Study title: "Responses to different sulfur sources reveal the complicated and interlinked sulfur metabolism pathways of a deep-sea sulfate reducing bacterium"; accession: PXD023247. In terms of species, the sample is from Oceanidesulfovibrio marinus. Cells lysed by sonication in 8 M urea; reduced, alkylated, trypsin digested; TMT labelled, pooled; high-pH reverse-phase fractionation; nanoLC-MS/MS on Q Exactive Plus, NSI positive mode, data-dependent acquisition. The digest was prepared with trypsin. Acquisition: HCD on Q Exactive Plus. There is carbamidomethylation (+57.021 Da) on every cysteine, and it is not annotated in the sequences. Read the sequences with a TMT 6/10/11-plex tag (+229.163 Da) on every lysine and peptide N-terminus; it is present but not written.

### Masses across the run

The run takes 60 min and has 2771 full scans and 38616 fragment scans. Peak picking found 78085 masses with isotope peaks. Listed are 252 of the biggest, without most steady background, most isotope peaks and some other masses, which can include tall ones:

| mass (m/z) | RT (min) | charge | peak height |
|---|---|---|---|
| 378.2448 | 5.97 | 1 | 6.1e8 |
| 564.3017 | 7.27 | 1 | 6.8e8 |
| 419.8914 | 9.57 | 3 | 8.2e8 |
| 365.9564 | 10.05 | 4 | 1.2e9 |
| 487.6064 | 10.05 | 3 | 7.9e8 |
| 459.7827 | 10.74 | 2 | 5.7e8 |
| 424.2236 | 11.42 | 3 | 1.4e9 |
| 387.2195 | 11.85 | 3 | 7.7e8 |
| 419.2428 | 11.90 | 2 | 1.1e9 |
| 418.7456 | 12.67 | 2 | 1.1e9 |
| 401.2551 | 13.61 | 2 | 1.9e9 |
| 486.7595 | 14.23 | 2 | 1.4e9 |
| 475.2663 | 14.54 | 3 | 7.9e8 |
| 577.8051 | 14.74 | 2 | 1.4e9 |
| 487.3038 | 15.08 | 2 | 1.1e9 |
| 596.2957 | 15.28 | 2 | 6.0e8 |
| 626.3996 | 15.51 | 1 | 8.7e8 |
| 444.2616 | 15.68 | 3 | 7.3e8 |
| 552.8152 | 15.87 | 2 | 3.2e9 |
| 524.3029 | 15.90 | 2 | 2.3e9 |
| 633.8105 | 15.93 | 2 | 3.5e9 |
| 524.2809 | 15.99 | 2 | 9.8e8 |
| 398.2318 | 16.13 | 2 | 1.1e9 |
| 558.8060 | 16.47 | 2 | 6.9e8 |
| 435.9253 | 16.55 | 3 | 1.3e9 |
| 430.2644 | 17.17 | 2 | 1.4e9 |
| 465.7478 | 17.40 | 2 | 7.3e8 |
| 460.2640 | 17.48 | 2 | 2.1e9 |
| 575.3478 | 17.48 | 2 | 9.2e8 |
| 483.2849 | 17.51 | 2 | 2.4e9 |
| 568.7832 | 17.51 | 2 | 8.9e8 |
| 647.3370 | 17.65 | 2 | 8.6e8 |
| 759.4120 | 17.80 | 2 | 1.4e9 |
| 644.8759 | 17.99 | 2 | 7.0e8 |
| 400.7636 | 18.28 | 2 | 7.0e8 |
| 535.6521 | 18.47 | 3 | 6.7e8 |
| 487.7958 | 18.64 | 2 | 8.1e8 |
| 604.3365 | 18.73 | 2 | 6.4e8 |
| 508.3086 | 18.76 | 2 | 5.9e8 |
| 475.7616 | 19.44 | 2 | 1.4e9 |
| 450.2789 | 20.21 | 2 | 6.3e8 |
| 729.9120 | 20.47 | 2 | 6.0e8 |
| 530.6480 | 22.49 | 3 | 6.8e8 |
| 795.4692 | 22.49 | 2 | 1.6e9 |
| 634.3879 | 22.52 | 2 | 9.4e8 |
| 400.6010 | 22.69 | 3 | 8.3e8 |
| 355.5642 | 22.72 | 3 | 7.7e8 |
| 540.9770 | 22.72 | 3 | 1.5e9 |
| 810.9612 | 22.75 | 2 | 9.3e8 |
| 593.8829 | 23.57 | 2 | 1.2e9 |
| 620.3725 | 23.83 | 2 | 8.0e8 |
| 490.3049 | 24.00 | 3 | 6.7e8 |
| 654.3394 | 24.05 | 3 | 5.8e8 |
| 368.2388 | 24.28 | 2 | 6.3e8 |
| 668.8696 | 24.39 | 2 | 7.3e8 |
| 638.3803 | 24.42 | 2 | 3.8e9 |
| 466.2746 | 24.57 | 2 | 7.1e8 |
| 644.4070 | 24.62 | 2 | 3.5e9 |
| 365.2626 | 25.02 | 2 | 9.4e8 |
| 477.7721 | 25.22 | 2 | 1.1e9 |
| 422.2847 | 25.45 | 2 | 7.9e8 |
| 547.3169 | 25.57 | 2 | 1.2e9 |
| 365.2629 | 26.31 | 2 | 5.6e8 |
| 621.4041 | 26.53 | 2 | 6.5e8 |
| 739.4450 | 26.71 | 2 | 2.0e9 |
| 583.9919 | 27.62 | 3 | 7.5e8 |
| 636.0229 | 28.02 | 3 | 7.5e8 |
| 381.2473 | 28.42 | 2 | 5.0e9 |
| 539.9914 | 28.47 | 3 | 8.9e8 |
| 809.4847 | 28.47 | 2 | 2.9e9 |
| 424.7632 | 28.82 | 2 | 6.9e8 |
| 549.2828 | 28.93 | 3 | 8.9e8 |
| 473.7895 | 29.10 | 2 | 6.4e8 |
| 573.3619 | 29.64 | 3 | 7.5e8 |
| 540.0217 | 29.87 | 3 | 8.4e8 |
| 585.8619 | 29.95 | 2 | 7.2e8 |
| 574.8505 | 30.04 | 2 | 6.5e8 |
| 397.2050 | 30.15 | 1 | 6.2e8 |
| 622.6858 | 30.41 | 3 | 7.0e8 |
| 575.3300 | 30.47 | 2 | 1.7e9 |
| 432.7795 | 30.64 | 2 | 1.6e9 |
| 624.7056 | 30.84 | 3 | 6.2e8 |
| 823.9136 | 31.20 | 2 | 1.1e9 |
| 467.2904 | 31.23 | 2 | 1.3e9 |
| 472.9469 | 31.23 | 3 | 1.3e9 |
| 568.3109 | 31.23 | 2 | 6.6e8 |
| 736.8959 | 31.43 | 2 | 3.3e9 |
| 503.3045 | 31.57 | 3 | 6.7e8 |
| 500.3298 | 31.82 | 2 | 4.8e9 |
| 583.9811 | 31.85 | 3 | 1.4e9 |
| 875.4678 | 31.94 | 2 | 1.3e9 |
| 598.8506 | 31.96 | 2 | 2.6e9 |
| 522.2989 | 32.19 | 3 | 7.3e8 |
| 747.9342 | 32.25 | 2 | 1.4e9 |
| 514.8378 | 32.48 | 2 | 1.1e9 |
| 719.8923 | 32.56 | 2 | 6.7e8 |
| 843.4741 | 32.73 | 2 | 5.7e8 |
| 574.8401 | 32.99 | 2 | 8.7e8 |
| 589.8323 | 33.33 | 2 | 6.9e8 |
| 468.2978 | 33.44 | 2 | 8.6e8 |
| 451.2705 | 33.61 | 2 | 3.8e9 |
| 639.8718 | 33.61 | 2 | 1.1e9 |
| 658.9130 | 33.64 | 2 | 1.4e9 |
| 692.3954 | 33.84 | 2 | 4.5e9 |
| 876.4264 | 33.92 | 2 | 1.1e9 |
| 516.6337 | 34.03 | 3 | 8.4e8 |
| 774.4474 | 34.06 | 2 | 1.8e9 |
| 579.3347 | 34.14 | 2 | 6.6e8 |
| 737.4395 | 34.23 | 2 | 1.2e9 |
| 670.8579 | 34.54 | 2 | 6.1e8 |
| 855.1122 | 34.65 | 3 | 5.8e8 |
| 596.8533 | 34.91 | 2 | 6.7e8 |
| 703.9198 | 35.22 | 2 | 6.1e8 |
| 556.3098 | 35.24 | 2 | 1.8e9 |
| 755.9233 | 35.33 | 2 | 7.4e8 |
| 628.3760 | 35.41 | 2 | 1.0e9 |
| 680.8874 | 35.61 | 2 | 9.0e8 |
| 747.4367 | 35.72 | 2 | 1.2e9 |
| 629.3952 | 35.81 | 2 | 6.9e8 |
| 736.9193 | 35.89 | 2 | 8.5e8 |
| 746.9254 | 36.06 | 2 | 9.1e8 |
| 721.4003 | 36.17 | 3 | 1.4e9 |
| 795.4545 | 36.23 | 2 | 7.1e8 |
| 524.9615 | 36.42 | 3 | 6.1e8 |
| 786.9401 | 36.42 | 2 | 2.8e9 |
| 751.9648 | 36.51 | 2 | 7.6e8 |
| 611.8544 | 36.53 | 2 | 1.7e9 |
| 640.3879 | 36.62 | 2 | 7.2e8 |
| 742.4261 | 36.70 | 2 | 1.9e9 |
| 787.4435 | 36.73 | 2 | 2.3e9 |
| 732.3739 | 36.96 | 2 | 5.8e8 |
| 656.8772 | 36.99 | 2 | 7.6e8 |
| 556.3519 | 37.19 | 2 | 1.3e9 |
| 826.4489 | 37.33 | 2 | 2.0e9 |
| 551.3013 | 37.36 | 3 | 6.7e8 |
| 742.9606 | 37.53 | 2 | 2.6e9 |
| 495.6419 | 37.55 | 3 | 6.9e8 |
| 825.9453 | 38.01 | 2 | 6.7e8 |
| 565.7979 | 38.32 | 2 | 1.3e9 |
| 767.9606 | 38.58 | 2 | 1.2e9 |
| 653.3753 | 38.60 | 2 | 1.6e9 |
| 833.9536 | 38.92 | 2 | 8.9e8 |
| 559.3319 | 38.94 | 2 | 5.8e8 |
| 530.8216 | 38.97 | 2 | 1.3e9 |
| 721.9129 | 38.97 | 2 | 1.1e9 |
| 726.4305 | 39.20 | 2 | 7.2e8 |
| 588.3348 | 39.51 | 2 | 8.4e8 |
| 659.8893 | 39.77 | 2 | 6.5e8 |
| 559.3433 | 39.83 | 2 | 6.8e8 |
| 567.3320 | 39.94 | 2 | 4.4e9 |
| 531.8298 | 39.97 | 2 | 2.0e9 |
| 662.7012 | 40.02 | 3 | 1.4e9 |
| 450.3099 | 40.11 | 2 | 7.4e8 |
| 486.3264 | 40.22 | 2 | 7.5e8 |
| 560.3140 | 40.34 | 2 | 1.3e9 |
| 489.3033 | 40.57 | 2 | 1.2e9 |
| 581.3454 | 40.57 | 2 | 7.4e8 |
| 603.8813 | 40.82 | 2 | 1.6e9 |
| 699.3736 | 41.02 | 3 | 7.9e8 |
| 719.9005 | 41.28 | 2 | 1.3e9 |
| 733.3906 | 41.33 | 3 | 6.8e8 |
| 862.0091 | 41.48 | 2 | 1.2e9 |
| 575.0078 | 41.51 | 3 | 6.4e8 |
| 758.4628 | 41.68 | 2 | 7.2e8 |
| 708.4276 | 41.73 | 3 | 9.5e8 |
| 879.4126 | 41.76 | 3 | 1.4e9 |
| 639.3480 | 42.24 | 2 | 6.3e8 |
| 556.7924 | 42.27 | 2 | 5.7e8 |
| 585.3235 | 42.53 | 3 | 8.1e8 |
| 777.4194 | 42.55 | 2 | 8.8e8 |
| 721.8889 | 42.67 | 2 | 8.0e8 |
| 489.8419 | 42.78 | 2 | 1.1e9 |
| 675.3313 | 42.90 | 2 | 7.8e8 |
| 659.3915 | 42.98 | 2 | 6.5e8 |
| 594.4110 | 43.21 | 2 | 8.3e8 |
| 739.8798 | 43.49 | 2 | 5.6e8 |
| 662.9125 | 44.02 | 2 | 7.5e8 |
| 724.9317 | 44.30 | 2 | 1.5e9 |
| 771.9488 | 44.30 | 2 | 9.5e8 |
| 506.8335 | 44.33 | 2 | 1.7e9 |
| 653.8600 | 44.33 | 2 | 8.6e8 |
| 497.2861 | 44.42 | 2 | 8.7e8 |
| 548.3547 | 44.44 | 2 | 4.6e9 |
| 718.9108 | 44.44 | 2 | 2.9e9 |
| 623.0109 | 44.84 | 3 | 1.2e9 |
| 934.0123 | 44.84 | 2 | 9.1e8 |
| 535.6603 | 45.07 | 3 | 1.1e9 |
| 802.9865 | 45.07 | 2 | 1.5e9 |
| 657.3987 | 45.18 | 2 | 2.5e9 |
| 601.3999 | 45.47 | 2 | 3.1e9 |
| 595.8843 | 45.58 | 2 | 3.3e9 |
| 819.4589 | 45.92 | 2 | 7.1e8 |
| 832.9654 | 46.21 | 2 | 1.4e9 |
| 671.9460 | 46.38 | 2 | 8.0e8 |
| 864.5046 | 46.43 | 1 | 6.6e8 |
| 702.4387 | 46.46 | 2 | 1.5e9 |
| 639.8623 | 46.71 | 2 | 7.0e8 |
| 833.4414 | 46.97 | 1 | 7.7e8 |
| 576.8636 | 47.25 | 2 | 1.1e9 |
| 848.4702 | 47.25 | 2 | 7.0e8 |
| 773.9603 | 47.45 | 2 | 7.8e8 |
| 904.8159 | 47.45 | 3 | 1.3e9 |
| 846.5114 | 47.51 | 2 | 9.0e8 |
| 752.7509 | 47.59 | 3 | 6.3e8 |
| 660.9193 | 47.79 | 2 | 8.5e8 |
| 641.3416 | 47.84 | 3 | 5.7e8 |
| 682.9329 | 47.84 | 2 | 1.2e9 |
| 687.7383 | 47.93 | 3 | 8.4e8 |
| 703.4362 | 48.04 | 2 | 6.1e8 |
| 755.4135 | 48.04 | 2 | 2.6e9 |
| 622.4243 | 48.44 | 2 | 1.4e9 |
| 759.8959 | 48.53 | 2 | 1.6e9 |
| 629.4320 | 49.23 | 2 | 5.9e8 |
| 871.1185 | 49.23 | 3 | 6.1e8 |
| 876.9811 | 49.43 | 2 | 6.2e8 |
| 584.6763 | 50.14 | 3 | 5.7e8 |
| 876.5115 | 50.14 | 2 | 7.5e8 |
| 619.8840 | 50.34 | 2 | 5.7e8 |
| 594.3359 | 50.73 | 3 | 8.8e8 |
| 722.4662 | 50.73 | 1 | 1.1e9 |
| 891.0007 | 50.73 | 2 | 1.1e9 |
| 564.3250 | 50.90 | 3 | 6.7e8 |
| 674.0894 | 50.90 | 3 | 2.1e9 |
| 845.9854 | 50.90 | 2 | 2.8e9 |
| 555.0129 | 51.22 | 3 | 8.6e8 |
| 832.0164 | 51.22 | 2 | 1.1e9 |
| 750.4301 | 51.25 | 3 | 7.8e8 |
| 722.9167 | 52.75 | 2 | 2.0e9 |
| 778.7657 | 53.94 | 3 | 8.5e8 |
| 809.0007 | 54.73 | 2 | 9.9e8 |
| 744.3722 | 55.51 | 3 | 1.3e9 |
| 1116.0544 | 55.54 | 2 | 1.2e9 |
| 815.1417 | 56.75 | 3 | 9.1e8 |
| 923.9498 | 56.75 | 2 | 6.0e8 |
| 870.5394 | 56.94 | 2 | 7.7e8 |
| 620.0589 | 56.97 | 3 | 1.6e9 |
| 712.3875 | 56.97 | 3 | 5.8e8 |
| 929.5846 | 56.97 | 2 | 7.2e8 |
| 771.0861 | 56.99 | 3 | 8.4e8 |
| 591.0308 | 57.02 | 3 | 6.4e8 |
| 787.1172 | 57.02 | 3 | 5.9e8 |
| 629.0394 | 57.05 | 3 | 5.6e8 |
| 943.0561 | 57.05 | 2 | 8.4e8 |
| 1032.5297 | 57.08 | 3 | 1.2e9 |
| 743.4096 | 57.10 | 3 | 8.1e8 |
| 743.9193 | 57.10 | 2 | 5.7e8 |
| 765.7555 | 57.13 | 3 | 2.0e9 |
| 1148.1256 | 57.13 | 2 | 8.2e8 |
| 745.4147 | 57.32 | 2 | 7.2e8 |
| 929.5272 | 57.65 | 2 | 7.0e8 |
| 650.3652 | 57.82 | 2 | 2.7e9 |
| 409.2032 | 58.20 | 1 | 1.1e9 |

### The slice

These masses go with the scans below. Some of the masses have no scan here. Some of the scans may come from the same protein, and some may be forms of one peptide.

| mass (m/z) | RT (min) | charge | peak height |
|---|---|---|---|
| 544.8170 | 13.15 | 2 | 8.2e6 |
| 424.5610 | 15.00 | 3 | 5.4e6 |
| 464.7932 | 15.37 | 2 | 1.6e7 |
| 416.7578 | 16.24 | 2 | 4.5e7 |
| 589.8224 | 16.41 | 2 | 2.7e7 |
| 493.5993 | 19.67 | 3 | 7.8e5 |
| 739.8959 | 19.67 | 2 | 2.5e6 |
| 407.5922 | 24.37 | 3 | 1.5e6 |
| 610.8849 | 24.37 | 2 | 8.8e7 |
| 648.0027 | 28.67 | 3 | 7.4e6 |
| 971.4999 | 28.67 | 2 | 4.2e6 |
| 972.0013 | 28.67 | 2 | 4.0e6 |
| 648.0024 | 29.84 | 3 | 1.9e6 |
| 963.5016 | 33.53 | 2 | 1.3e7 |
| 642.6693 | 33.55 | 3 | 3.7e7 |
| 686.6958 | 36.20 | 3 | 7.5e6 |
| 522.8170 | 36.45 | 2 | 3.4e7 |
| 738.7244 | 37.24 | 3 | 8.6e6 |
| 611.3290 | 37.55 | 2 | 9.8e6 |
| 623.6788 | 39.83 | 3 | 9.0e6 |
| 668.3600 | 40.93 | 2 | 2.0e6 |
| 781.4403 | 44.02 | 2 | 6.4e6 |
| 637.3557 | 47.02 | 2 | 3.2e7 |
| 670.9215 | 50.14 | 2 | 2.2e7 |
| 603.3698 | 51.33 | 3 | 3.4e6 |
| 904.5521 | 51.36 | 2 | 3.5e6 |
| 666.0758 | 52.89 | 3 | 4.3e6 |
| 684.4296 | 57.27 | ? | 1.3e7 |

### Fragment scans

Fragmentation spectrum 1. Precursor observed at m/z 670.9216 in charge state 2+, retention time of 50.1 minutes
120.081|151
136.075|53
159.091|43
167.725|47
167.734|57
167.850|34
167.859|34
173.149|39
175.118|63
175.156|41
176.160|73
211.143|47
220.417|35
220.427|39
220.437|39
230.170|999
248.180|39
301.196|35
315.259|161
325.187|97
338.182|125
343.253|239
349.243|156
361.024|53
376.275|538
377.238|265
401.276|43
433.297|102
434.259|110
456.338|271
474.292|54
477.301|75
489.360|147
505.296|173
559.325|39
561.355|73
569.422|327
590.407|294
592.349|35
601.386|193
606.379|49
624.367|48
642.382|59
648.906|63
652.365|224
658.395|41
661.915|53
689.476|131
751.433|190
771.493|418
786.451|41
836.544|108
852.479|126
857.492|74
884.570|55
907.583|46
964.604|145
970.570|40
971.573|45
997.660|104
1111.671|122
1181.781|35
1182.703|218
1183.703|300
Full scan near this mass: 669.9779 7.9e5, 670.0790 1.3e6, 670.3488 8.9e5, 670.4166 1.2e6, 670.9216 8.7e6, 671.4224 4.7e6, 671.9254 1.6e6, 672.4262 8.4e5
Plausible peptides:
* FGAFVTLK, very strong
From: AmmeMemoRadiSam system protein A (amrA, A0ABX6NIX8)
Identified fragments: 120.081 is immonium F; 230.170 is whole tag; 349.243 is a1; 376.275 is y1; 377.238 is b1; 434.259 is b2; 474.292 is y7-NH3 2+; 477.301 is a3; 489.360 is y2; 505.296 is b3; 590.407 is y3; 624.367 is a4; 652.365 is b4; 661.915 is parent-H2O 2+; 689.476 is y4; 751.433 is b5; 836.544 is y5; 852.479 is b6; 907.583 is y6; 964.604 is y7
Apparently also in the isolation window: ITDVQAIPLNIPQK [z=3] - 559.325 is b3; 601.386 is y3; 658.395 is b4; 786.451 is b5; 857.492 is b6; 970.570 is b7

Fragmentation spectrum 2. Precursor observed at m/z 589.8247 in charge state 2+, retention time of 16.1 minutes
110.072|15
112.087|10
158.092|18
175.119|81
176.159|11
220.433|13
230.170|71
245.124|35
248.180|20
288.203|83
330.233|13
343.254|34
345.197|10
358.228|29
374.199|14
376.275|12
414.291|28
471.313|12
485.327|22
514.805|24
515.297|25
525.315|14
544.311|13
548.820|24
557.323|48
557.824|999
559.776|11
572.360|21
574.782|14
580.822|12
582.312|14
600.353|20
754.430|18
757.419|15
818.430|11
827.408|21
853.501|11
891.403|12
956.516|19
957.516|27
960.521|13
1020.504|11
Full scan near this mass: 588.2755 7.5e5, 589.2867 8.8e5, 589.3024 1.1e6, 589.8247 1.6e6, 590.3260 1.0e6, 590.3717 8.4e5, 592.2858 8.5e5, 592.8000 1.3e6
Plausible peptides:
* QLEM(ox)AVSR, strong
From: Acetylglutamate kinase (argB, A0A6P1ZMI7)
Identified fragments: 112.087 is immonium R-NH3; 158.092 is y1-NH3; 175.119 is y1; 230.170 is whole tag; 245.124 is y2-NH3; 330.233 is a1; 358.228 is b1; 471.313 is b2; 515.297 is y5-CH4SO; 557.824 is parent-CH4SO 2+; 572.360 is a3; 580.822 is parent-H2O 2+; 600.353 is b3; 754.430 is b5-CH4SO; 757.419 is y7-CH4SO; 818.430 is b5; 853.501 is b6-CH4SO

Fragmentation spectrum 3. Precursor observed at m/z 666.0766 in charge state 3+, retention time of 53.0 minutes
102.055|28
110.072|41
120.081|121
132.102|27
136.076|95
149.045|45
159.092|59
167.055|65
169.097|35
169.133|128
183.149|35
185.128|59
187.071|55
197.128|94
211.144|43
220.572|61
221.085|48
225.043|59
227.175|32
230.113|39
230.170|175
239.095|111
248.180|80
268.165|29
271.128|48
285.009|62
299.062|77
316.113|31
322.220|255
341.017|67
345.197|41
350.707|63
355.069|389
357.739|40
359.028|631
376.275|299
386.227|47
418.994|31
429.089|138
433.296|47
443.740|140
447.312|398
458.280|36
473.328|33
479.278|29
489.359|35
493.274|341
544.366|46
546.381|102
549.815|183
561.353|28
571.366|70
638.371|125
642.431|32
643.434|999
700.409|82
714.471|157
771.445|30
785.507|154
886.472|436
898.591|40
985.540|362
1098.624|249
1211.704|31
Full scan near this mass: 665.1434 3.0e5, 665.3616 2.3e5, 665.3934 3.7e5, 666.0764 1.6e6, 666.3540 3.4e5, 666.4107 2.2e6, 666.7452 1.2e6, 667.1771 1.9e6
Plausible peptides:
* EVLEADVLIAAPVAK, very strong
From: DUF362 domain-containing protein (E8L03_17335, A0ABX6NIU5)
Identified fragments: 102.055 is immonium E; 169.097 is int AP; 169.133 is int PV-CO; 185.128 is int IA; 187.071 is int AD; 197.128 is int PV; 227.175 is int LI; 230.170 is whole tag; 268.165 is int APV; 316.113 is int EAD; 322.220 is y4 2+; 357.739 is y5 2+; 376.275 is y1; 447.312 is y2; 458.280 is b2; 546.381 is y3; 571.366 is b3; 643.434 is y4; 700.409 is b4; 714.471 is y5; 771.445 is b5; 785.507 is y6; 886.472 is b6; 898.591 is y7; 985.540 is b7; 1098.624 is b8; 1211.704 is b9

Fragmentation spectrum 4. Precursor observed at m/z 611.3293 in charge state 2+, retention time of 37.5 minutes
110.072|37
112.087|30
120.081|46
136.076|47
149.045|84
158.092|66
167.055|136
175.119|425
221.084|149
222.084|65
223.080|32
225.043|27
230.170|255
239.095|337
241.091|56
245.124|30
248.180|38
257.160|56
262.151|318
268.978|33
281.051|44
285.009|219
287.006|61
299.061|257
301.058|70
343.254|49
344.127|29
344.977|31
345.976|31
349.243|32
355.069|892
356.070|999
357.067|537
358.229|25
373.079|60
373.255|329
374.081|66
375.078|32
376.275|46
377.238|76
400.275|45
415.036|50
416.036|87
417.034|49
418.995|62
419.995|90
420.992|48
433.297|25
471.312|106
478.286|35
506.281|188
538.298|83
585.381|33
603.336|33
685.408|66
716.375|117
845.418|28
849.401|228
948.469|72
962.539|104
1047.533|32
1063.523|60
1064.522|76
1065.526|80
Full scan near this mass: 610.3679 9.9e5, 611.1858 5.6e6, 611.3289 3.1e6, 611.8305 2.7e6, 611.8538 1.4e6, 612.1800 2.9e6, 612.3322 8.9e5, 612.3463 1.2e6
Plausible peptides:
* FEPMDVVR, very strong
From: DNA repair exonuclease (DQK91_10525, A0A6P1ZJY0)
Identified fragments: 112.087 is immonium R-NH3; 120.081 is immonium F; 158.092 is y1-NH3; 175.119 is y1; 230.170 is whole tag; 257.160 is y2-NH3; 344.127 is int PMD; 349.243 is a1; 373.255 is y3; 377.238 is b1; 478.286 is a2; 506.281 is b2; 603.336 is b3; 716.375 is y6; 845.418 is y7; 849.401 is b5; 948.469 is b6; 1047.533 is b7

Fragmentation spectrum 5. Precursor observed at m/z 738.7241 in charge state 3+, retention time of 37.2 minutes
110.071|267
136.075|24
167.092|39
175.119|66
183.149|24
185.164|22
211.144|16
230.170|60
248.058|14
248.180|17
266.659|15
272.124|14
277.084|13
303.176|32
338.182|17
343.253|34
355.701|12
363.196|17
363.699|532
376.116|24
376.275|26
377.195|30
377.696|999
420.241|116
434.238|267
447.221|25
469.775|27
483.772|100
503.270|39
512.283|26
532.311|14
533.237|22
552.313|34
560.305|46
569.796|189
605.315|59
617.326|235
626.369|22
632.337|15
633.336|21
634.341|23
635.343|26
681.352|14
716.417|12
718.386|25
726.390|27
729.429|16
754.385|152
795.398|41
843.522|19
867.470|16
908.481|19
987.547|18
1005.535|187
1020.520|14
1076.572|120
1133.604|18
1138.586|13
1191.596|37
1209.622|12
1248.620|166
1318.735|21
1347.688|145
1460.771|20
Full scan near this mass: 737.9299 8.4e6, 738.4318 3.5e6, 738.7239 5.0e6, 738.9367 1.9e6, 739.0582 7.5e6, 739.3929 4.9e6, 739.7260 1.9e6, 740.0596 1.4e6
Plausible peptides:
* GCIGHIVGDAPLNETIYR, very strong
From: AmmeMemoRadiSam system protein A (amrA, A0ABX6NIX8)
Identified fragments: 110.071 is immonium H; 136.075 is immonium Y; 175.119 is y1; 183.149 is int PL-CO; 211.144 is int PL; 230.170 is whole tag; 272.124 is int VGD; 338.182 is y2; 377.696 is b5 2+; 434.238 is b6 2+; 447.221 is b2; 483.772 is b7 2+; 503.270 is y8 2+; 512.283 is b8 2+; 532.311 is a3; 552.313 is y4; 560.305 is b3; 569.796 is b9 2+; 605.315 is b10 2+; 617.326 is b4; 681.352 is y5; 726.390 is a5; 754.385 is b5; 795.398 is y6; 867.470 is b6; 908.481 is y7; 1005.535 is y8; 1020.520 is b17 2+; 1076.572 is y9; 1138.586 is b9; 1191.596 is y10; 1209.622 is b10; 1248.620 is y11; 1347.688 is y12; 1460.771 is y13

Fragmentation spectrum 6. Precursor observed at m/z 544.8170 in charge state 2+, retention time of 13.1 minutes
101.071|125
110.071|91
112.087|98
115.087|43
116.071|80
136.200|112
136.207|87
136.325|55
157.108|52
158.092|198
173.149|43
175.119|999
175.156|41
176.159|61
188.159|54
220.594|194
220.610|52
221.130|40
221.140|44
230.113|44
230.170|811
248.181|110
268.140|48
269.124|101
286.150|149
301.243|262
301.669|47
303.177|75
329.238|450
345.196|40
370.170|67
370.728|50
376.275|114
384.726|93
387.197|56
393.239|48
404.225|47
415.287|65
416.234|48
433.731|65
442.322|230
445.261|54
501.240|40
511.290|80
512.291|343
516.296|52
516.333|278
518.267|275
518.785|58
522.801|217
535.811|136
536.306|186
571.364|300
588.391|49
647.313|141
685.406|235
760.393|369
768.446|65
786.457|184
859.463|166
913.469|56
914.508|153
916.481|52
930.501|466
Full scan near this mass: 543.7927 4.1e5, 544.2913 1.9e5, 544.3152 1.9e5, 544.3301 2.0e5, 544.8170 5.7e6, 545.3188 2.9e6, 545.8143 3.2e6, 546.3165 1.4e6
Plausible peptides:
* VIENTQR, very strong
From: Nucleotide sugar dehydrogenase (DQK91_13895, A0A6P1ZHS2)
Identified fragments: 101.071 is immonium Q; 112.087 is immonium R-NH3; 157.108 is y1-H2O; 158.092 is y1-NH3; 175.119 is y1; 230.113 is int TQ; 230.170 is whole tag; 286.150 is y2-NH3; 301.243 is a1; 303.177 is y2; 329.238 is b1; 387.197 is y3-NH3; 404.225 is y3; 442.322 is b2; 501.240 is y4-NH3; 518.267 is y4; 535.811 is parent-H2O 2+; 536.306 is parent-NH3 2+; 571.364 is b3; 647.313 is y5; 685.406 is b4; 760.393 is y6; 768.446 is b5-H2O; 786.457 is b5; 914.508 is b6

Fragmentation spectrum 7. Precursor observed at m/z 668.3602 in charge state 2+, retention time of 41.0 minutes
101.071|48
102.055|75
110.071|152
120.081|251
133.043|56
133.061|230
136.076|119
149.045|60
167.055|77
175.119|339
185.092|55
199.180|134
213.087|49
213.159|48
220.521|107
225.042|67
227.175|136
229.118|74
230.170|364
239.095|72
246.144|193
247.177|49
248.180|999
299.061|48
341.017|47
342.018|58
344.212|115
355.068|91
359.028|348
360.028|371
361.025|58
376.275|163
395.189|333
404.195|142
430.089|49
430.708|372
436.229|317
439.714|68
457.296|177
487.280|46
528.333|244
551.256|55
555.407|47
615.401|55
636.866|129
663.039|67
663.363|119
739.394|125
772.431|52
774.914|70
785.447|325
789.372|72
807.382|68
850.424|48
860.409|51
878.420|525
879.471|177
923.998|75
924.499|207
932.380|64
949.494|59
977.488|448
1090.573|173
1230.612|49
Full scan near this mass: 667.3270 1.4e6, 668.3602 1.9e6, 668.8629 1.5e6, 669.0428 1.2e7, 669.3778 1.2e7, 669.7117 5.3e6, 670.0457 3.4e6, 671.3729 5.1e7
Plausible peptides:
* FDNNSAVLLN, very strong
From: Large ribosomal subunit protein uL14 (rplN, A0A6P1ZDW1)
Identified fragments: 120.081 is immonium F; 133.061 is y1; 229.118 is y2-NH3; 230.170 is whole tag; 246.144 is y2; 789.372 is b5-H2O; 807.382 is b5; 850.424 is a6; 860.409 is b6-H2O; 878.420 is b6; 949.494 is a7; 977.488 is b7; 1090.573 is b8

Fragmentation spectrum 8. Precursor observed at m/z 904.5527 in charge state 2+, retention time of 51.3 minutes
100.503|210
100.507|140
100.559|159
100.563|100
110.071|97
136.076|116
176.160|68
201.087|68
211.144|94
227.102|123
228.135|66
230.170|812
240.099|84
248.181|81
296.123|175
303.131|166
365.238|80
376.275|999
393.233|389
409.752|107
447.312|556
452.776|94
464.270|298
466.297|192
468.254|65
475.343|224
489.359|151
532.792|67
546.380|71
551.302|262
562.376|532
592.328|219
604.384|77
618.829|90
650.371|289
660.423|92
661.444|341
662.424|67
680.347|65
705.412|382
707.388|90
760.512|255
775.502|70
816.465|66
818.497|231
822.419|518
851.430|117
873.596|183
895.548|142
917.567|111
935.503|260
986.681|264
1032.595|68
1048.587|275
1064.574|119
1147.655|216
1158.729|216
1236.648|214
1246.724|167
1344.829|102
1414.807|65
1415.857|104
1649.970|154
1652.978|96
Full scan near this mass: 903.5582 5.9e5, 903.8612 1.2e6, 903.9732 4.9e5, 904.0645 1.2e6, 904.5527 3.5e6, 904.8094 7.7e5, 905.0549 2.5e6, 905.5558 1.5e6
Plausible peptides:
* YASVGDIIVVSVK, very strong
From: Large ribosomal subunit protein uL14 (rplN, A0A6P1ZDW1)
Identified fragments: 136.076 is immonium Y; 230.170 is whole tag; 365.238 is a1; 376.275 is y1; 393.233 is b1; 464.270 is b2; 475.343 is y2; 551.302 is b3; 562.376 is y3; 650.371 is b4; 661.444 is y4; 707.388 is b5; 760.512 is y5; 822.419 is b6; 873.596 is y6; 895.548 is parent-H2O 2+; 935.503 is b7; 986.681 is y7; 1048.587 is b8; 1147.655 is b9; 1158.729 is y9; 1246.724 is b10; 1344.829 is y11; 1414.807 is b12-H2O; 1415.857 is y12
Apparently also in the isolation window: ASGFLLVDAESGDTEYVNNEQNLNLAQGAGIQSAM(ox)NVAK [z=5] - 447.312 is y2; 546.380 is y3; 592.328 is b4; 660.423 is y4; 705.412 is b5; 818.497 is b6; 917.567 is b7; 1032.595 is b8

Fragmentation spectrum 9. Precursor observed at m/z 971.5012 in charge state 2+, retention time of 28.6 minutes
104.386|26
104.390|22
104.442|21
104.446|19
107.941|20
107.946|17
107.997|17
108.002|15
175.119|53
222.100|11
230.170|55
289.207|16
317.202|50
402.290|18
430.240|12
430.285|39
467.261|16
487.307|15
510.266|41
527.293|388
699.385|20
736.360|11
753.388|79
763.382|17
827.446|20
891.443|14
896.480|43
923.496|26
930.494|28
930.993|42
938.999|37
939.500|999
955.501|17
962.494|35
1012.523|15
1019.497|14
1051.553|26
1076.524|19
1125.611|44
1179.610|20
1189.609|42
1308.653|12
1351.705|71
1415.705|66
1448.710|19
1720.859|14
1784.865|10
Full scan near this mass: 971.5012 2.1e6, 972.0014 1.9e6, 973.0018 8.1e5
Plausible peptides:
* SLGM(ox)EQGAGLPEPPSAR, very strong
From: AmmeMemoRadiSam system protein A (amrA, A0ABX6NIX8)
Identified fragments: 175.119 is y1; 230.170 is whole tag; 289.207 is a1; 317.202 is b1; 402.290 is a2; 430.240 is y4; 430.285 is b2; 487.307 is b3; 510.266 is y5-NH3; 527.293 is y5; 699.385 is b5-CH4SO; 736.360 is y7-NH3; 753.388 is y7; 763.382 is b5; 827.446 is b6-CH4SO; 891.443 is b6; 923.496 is y9; 939.500 is parent-CH4SO 2+; 955.501 is b8-CH4SO; 962.494 is parent-H2O 2+; 1012.523 is b9-CH4SO; 1019.497 is b8; 1051.553 is y11; 1076.524 is b9; 1125.611 is b10-CH4SO; 1179.610 is y12; 1189.609 is b10; 1308.653 is y13; 1351.705 is b12-CH4SO; 1415.705 is b12; 1448.710 is y15-CH4SO

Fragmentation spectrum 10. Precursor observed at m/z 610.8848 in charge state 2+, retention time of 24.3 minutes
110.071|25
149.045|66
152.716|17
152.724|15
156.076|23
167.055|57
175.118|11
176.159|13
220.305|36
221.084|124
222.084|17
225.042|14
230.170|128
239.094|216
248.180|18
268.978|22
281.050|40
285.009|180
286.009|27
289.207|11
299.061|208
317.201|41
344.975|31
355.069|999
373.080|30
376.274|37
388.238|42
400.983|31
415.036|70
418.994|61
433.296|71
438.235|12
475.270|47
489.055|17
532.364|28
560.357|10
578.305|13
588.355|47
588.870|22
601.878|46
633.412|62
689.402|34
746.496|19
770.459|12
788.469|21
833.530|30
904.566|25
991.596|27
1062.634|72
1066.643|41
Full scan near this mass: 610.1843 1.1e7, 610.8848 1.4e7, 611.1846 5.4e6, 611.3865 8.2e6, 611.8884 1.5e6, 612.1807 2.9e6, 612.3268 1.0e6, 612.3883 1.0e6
Plausible peptides:
* SASITVGK, very strong
From: Nucleotide sugar dehydrogenase (DQK91_13895, A0A6P1ZHS2)
Identified fragments: 230.170 is whole tag; 289.207 is a1; 317.201 is b1; 376.274 is y1; 388.238 is b2; 433.296 is y2; 475.270 is b3; 532.364 is y3; 560.357 is a4; 588.355 is b4; 601.878 is parent-H2O 2+; 633.412 is y4; 689.402 is b5; 746.496 is y5; 770.459 is b6-H2O; 788.469 is b6; 833.530 is y6; 904.566 is y7

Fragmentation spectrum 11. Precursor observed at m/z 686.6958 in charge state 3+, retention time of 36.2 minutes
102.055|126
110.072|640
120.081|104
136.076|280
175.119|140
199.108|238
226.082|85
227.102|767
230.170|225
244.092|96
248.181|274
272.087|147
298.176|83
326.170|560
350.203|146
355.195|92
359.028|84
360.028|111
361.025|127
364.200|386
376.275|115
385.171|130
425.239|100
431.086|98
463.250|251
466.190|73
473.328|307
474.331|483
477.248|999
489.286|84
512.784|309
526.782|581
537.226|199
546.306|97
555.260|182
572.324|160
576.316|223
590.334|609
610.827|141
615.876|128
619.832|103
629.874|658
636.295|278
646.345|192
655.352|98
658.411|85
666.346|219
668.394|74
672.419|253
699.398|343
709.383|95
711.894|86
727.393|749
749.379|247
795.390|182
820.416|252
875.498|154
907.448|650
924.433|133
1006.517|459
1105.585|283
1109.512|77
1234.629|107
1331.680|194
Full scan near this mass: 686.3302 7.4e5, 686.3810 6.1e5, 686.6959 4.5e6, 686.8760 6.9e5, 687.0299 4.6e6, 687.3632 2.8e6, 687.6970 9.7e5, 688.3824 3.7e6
Plausible peptides:
* GTTTHPEVVSALVAMCR, very strong
From: DUF362 domain-containing protein (E8L03_17335, A0ABX6NIU5)
Identified fragments: 102.055 is immonium E; 110.072 is immonium H; 175.119 is y1; 199.108 is int PE-CO; 227.102 is int PE; 230.170 is whole tag; 326.170 is int PEV; 355.195 is b5-H2O 2+; 364.200 is b5 2+; 425.239 is int PEVV; 466.190 is y3; 477.248 is b7 2+; 489.286 is b3; 526.782 is b8 2+; 537.226 is y4; 572.324 is b4-H2O; 576.316 is b9 2+; 590.334 is b4; 610.827 is b10-H2O 2+; 619.832 is b10 2+; 636.295 is y5; 646.345 is b11-H2O 2+; 655.352 is b11 2+; 666.346 is y12 2+; 699.398 is a5; 709.383 is b5-H2O; 711.894 is b12 2+; 727.393 is b5; 749.379 is y6; 820.416 is y7; 907.448 is y8; 1006.517 is y9; 1105.585 is y10; 1234.629 is y11; 1331.680 is y12

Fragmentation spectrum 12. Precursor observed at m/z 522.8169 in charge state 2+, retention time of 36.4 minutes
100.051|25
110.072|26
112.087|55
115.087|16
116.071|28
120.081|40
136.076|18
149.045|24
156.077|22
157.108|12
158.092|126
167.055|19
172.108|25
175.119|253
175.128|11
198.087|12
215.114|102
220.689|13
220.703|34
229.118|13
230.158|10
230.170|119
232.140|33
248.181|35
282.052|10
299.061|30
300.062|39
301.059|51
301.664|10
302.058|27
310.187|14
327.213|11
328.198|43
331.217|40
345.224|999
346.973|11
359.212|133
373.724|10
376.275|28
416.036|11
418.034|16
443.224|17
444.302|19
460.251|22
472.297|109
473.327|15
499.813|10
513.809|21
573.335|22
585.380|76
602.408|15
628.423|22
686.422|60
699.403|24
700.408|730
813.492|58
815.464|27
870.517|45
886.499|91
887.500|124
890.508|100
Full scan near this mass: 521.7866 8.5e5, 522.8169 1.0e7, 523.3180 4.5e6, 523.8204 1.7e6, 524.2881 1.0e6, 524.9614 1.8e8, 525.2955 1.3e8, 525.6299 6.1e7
Plausible peptides:
* EIIDLGR, moderate
* ELLDLGR, very weak
I/L variants: identical fragment masses.
From: Acetylglutamate kinase (argB, A0A6P1ZMI7)
Identified fragments (best match): 112.087 is immonium R-NH3; 157.108 is y1-H2O; 158.092 is y1-NH3; 175.119 is y1; 215.114 is y2-NH3; 229.118 is int ID; 230.170 is whole tag; 232.140 is y2; 327.213 is y3-H2O; 328.198 is y3-NH3; 331.217 is a1; 345.224 is y3; 359.212 is b1; 443.224 is y4-NH3; 444.302 is a2; 460.251 is y4; 472.297 is b2; 513.809 is parent-H2O 2+; 573.335 is y5; 585.380 is b3; 686.422 is y6; 700.408 is b4; 813.492 is b5; 870.517 is b6

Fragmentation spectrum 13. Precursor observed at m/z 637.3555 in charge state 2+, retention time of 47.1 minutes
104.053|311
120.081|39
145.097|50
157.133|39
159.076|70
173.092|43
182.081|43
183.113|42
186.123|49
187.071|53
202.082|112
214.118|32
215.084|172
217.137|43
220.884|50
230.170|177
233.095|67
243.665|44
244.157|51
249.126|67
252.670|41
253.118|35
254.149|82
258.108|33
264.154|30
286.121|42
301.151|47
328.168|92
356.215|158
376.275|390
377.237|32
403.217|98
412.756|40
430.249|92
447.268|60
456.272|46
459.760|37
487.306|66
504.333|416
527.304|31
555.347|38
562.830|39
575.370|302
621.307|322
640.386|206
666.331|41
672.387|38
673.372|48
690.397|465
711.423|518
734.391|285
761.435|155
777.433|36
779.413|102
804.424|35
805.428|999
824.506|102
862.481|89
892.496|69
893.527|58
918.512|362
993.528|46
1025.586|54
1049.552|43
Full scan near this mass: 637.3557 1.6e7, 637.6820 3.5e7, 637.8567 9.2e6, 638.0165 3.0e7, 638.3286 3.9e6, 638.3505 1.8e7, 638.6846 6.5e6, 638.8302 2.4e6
Plausible peptides: unknown

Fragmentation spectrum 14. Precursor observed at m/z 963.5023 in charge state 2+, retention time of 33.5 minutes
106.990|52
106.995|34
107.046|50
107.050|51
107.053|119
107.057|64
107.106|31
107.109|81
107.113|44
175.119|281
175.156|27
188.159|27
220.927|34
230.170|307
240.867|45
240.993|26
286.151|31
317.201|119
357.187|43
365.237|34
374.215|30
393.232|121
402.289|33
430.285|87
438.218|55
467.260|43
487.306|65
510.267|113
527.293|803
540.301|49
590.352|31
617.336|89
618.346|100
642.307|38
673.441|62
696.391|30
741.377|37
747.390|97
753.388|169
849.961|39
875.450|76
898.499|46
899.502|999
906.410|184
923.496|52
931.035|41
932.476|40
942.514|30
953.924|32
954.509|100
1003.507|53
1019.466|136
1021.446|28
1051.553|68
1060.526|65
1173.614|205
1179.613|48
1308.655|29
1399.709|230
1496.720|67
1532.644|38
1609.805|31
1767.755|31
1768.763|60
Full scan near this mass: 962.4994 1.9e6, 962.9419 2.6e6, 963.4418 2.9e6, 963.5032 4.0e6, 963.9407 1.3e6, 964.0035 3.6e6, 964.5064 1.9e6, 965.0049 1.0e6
Compared with scan 9, the neutral mass is about 16.00 Da lighter. Recurring here: scan 9's b3, y1, y5, y7, y9, y11, y12 and y13. Shifted by that mass: scan 9's b5 to 747.390, b6 to 875.450, b8 to 1003.507, b9 to 1060.526, b10 to 1173.614.
Plausible peptides:
* SLGMEQGAGLPEPPSAR, very strong
From: AmmeMemoRadiSam system protein A (amrA, A0ABX6NIX8)
Identified fragments: 175.119 is y1; 230.170 is whole tag; 317.201 is b1; 402.289 is a2; 430.285 is b2; 487.306 is b3; 510.267 is y5-NH3; 527.293 is y5; 590.352 is a4; 618.346 is b4; 747.390 is b5; 753.388 is y7; 875.450 is b6; 923.496 is y9; 932.476 is b7; 1003.507 is b8; 1051.553 is y11; 1060.526 is b9; 1173.614 is b10; 1179.613 is y12; 1308.655 is y13; 1399.709 is b12; 1496.720 is y15; 1609.805 is y16

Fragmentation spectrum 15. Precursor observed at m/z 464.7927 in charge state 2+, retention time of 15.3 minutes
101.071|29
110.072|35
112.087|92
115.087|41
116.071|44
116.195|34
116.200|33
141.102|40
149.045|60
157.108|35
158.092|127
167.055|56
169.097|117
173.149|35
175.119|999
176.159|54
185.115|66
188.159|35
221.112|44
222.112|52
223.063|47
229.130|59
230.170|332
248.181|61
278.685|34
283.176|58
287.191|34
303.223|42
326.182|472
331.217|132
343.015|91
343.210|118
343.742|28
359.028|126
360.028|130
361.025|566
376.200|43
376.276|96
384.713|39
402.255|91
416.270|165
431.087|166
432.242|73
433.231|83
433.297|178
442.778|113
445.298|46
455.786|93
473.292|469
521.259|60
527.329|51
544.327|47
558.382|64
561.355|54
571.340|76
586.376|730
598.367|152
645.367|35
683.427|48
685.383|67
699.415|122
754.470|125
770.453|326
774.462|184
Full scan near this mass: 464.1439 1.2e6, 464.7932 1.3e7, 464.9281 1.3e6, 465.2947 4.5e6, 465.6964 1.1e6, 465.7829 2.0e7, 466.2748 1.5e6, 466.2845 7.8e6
Plausible peptides:
* TAAIPAR, very strong
From: Orotidine 5'-phosphate decarboxylase (pyrF, A0ABX6NIA8)
Identified fragments: 112.087 is immonium R-NH3; 141.102 is int PA-CO; 157.108 is y1-H2O; 158.092 is y1-NH3; 169.097 is int PA; 175.119 is y1; 229.130 is y2-NH3; 230.170 is whole tag; 303.223 is a1; 326.182 is y3-NH3; 331.217 is b1; 343.210 is y3; 402.255 is b2; 445.298 is a3; 455.786 is parent-H2O 2+; 473.292 is b3; 527.329 is y5; 558.382 is a4; 586.376 is b4; 598.367 is y6; 683.427 is b5; 754.470 is b6

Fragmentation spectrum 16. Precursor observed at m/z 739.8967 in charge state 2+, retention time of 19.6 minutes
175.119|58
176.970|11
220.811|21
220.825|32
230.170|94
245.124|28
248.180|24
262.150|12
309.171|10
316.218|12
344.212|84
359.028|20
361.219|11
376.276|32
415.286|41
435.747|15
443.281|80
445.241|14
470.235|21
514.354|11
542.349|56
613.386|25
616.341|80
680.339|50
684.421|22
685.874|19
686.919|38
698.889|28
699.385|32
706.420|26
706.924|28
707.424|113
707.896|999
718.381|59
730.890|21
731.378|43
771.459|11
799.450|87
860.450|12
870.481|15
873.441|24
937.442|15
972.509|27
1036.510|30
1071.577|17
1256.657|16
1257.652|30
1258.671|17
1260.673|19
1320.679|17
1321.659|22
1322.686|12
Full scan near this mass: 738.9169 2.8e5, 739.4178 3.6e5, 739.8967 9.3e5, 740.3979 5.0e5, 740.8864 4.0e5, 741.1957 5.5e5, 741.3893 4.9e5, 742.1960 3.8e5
Plausible peptides:
* NVVAADAM(ox)TVSR, very strong
From: DUF362 domain-containing protein (E8L03_17335, A0ABX6NIU5)
Identified fragments: 175.119 is y1; 230.170 is whole tag; 245.124 is y2-NH3; 262.150 is y2; 316.218 is a1; 344.212 is b1; 361.219 is y3; 415.286 is a2; 443.281 is b2; 445.241 is y4-NH3; 514.354 is a3; 542.349 is b3; 613.386 is b4; 616.341 is y6-CH4SO; 680.339 is y6; 684.421 is b5; 707.896 is parent-CH4SO 2+; 730.890 is parent-H2O 2+; 731.378 is parent-NH3 2+; 771.459 is a6; 799.450 is b6; 870.481 is b7; 873.441 is y9-CH4SO; 937.442 is y9; 972.509 is y10-CH4SO; 1036.510 is y10; 1071.577 is y11-CH4SO

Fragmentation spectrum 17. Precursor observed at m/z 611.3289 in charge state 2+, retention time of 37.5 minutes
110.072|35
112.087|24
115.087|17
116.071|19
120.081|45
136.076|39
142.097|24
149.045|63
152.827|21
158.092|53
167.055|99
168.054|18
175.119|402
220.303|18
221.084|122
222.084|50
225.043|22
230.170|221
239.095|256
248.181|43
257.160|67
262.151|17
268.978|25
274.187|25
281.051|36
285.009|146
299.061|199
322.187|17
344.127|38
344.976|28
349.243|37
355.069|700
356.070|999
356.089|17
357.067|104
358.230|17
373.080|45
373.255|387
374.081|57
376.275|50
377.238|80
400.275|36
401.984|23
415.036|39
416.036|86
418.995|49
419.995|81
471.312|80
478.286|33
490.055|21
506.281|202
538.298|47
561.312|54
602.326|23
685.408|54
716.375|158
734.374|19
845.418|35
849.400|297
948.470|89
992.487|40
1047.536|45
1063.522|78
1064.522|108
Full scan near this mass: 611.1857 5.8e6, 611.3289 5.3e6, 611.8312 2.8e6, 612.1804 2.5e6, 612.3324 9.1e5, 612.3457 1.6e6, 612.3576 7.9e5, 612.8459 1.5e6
The same precursor as scan 4 and at about the same time. Shared peaks include scan 4's b2, b5, b6, b7, y1, y3, y6 and y7.
Plausible peptides:
* FEPMDVVR, very strong
From: DNA repair exonuclease (DQK91_10525, A0A6P1ZJY0)
Identified fragments: 112.087 is immonium R-NH3; 120.081 is immonium F; 158.092 is y1-NH3; 175.119 is y1; 230.170 is whole tag; 257.160 is y2-NH3; 274.187 is y2; 344.127 is int PMD; 349.243 is a1; 373.255 is y3; 377.238 is b1; 478.286 is a2; 506.281 is b2; 602.326 is parent-H2O 2+; 716.375 is y6; 734.374 is b4; 845.418 is y7; 849.400 is b5; 948.470 is b6; 1047.536 is b7

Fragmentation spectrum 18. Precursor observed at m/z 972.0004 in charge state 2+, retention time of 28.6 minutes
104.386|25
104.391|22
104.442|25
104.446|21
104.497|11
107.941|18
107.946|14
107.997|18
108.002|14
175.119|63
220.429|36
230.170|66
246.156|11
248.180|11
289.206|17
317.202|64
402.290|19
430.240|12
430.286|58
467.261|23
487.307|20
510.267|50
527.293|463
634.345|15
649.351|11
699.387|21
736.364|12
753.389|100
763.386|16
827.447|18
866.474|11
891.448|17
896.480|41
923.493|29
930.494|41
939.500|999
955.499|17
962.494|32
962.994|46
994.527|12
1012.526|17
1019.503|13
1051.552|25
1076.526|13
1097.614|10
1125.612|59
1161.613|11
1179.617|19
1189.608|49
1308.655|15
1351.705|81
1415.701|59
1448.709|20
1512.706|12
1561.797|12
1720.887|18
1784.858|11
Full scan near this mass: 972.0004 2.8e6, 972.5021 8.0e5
Plausible peptides:
* SLGM(ox)EQGAGLPEPPSAR selected as M+1, very strong
From: AmmeMemoRadiSam system protein A (amrA, A0ABX6NIX8)
Identified fragments: 175.119 is y1; 230.170 is whole tag; 246.156 is y2; 289.206 is a1; 317.202 is b1; 402.290 is a2; 430.240 is y4; 430.286 is b2; 487.307 is b3; 510.267 is y5-NH3; 527.293 is y5; 634.345 is b4; 699.387 is b5-CH4SO; 736.364 is y7-NH3; 753.389 is y7; 763.386 is b5; 827.447 is b6-CH4SO; 866.474 is y8; 891.448 is b6; 923.493 is y9; 939.500 is parent-CH4SO 2+; 955.499 is b8-CH4SO; 962.494 is parent-H2O 2+; 962.994 is parent-H2O 2+ isotope; 994.527 is y10; 1012.526 is b9-CH4SO; 1019.503 is b8; 1051.552 is y11; 1076.526 is b9; 1125.612 is b10-CH4SO; 1161.613 is a10; 1179.617 is y12; 1189.608 is b10; 1308.655 is y13; 1351.705 is b12-CH4SO; 1415.701 is b12; 1448.709 is y15-CH4SO; 1512.706 is y15; 1561.797 is y16-CH4SO

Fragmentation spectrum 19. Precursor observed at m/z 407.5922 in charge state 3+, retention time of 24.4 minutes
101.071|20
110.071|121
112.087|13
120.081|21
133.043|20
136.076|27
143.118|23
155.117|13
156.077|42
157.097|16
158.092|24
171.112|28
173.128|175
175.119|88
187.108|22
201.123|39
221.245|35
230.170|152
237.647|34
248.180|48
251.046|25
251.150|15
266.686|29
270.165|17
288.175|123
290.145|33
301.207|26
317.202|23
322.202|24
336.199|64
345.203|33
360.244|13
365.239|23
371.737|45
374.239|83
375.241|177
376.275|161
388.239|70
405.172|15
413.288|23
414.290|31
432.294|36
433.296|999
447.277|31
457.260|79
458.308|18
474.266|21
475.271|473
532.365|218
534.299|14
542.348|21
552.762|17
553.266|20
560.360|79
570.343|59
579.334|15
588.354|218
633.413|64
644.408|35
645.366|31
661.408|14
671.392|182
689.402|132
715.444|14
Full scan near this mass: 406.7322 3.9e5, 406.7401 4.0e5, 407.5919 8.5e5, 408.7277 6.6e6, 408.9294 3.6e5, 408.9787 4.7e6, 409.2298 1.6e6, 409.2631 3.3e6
Same neutral mass as scan 10, at another charge and at about the same time. Shared peaks include that scan's b2, b3, b4, b5, y1, y2, y3 and y4.
Plausible peptides:
* SASITVGK, very strong
From: Nucleotide sugar dehydrogenase (DQK91_13895, A0A6P1ZHS2)
Identified fragments: 157.097 is int VG; 173.128 is int SI-CO; 201.123 is int SI; 230.170 is whole tag; 266.686 is y3 2+; 317.202 is b1; 360.244 is a2; 365.239 is y5-NH3 2+; 376.275 is y1; 388.239 is b2; 433.296 is y2; 447.277 is a3; 457.260 is b3-H2O; 475.271 is b3; 532.365 is y3; 560.360 is a4; 570.343 is b4-H2O; 588.354 is b4; 633.413 is y4; 661.408 is a5; 671.392 is b5-H2O; 689.402 is b5

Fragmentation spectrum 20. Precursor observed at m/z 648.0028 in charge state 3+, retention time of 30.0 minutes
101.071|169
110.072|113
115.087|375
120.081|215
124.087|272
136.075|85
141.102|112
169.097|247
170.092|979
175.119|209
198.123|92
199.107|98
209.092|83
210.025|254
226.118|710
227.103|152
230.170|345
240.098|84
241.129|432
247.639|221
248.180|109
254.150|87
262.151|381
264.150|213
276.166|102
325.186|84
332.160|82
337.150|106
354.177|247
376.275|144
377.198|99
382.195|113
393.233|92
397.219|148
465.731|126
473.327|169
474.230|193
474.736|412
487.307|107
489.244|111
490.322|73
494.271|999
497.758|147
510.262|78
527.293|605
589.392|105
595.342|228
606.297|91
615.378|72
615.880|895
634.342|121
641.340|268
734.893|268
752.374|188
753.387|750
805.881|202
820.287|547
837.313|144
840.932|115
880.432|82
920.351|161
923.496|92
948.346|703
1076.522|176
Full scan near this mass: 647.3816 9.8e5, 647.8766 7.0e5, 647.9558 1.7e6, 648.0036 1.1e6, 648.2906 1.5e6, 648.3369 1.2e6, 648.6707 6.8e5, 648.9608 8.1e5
Same neutral mass as scan 9, in a different charge state. Shared peaks include that scan's b3, b9, y1, y5, y7 and y9.
Plausible peptides:
* SLGM(ox)EQGAGLPEPPSAR, strong
From: AmmeMemoRadiSam system protein A (amrA, A0ABX6NIX8)
Identified fragments: 101.071 is immonium Q; 175.119 is y1; 230.170 is whole tag; 264.150 is y5 2+; 377.198 is y7 2+; 487.307 is b3; 510.262 is y5-NH3; 527.293 is y5; 634.342 is b4; 753.387 is y7; 923.496 is y9; 1076.522 is b9

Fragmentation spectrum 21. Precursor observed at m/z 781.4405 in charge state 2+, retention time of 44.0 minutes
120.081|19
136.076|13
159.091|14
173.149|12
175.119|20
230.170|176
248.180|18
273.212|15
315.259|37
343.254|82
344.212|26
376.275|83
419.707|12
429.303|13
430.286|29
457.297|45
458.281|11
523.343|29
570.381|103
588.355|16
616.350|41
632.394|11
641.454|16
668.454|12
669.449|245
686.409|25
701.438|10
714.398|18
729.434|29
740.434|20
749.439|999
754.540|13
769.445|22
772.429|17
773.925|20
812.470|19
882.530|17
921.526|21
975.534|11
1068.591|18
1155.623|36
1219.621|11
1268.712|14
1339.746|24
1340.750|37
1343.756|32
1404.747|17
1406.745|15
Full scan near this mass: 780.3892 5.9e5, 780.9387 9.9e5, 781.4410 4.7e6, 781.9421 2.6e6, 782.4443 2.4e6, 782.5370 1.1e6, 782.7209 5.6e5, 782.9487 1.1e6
Plausible peptides:
* LSGELM(ox)YFK, very strong
From: Orotidine 5'-phosphate decarboxylase (pyrF, A0ABX6NIA8)
Identified fragments: 120.081 is immonium F; 136.076 is immonium Y; 230.170 is whole tag; 315.259 is a1; 343.254 is b1; 376.275 is y1; 430.286 is b2; 523.343 is y2; 588.355 is a4; 616.350 is b4; 686.409 is y3; 701.438 is a5; 729.434 is b5; 749.439 is parent-CH4SO 2+; 769.445 is y4-CH4SO; 772.429 is parent-H2O 2+; 812.470 is b6-CH4SO; 882.530 is y5-CH4SO; 975.534 is b7-CH4SO; 1068.591 is y7-CH4SO; 1155.623 is y8-CH4SO; 1219.621 is y8

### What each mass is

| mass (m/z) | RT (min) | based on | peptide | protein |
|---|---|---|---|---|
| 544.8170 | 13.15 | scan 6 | VIENTQR | Nucleotide sugar dehydrogenase (A0A6P1ZHS2) |
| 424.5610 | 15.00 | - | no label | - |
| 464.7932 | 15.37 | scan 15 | TAAIPAR | pyrF |
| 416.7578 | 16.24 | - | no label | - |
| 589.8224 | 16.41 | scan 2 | QLEM(ox)AVSR | argB |
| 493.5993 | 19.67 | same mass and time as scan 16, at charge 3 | NVVAADAM(ox)TVSR | DUF362 domain-containing protein (A0ABX6NIU5) |
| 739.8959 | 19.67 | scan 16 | NVVAADAM(ox)TVSR | DUF362 domain-containing protein (A0ABX6NIU5) |
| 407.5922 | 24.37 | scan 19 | SASITVGK | Nucleotide sugar dehydrogenase (A0A6P1ZHS2) |
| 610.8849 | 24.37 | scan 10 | SASITVGK | Nucleotide sugar dehydrogenase (A0A6P1ZHS2) |
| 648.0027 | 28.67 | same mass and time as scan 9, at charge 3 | SLGM(ox)EQGAGLPEPPSAR | amrA |
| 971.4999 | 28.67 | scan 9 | SLGM(ox)EQGAGLPEPPSAR | amrA |
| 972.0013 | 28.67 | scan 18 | SLGM(ox)EQGAGLPEPPSAR selected as M+1 | amrA |
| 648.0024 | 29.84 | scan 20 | SLGM(ox)EQGAGLPEPPSAR | amrA |
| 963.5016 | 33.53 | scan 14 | SLGMEQGAGLPEPPSAR | amrA |
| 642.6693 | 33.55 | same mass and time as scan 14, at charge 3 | SLGMEQGAGLPEPPSAR | amrA |
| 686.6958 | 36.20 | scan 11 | GTTTHPEVVSALVAMCR | DUF362 domain-containing protein (A0ABX6NIU5) |
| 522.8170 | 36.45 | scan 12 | EIIDLGR (I or L uncertain) | argB |
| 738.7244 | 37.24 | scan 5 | GCIGHIVGDAPLNETIYR | amrA |
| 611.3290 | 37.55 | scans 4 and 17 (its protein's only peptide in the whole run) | FEPMDVVR | DNA repair exonuclease (A0A6P1ZJY0) (rests on one peptide) |
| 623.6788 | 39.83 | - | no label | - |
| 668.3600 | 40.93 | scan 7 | FDNNSAVLLN | rplN |
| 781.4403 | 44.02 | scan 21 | LSGELM(ox)YFK | pyrF |
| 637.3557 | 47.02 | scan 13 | no label | - |
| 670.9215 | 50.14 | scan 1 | FGAFVTLK | amrA |
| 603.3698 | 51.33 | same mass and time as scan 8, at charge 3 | YASVGDIIVVSVK | rplN |
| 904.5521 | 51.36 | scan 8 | YASVGDIIVVSVK | rplN |
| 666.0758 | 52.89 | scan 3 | EVLEADVLIAAPVAK | DUF362 domain-containing protein (A0ABX6NIU5) |
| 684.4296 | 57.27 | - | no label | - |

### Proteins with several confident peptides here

- Scans 1, 5, 9, 14, 18 and 20: 3 peptides of AmmeMemoRadiSam system protein A (amrA, A0ABX6NIX8). These scans cover residues 29-45, 50-57 and 64-81 of its 188 residues.
- Scans 2 and 12: 2 peptides of Acetylglutamate kinase (argB, A0A6P1ZMI7). These scans cover residues 137-144 and 150-156 of its 297 residues.
- Scans 3, 11 and 16: 3 peptides of DUF362 domain-containing protein (E8L03_17335, A0ABX6NIU5). These scans cover residues 89-105, 171-185 and 261-272 of its 311 residues.
- Scans 6, 10 and 19: 2 peptides of Nucleotide sugar dehydrogenase (DQK91_13895, A0A6P1ZHS2). These scans cover residues 106-113 and 214-220 of its 438 residues.
- Scans 7 and 8: 2 peptides of Large ribosomal subunit protein uL14 (rplN, A0A6P1ZDW1). These scans cover residues 32-44 and 79-88 of its 122 residues.
- Scans 15 and 21: 2 peptides of Orotidine 5'-phosphate decarboxylase (pyrF, A0ABX6NIA8). These scans cover residues 2-8 and 30-38 of its 235 residues.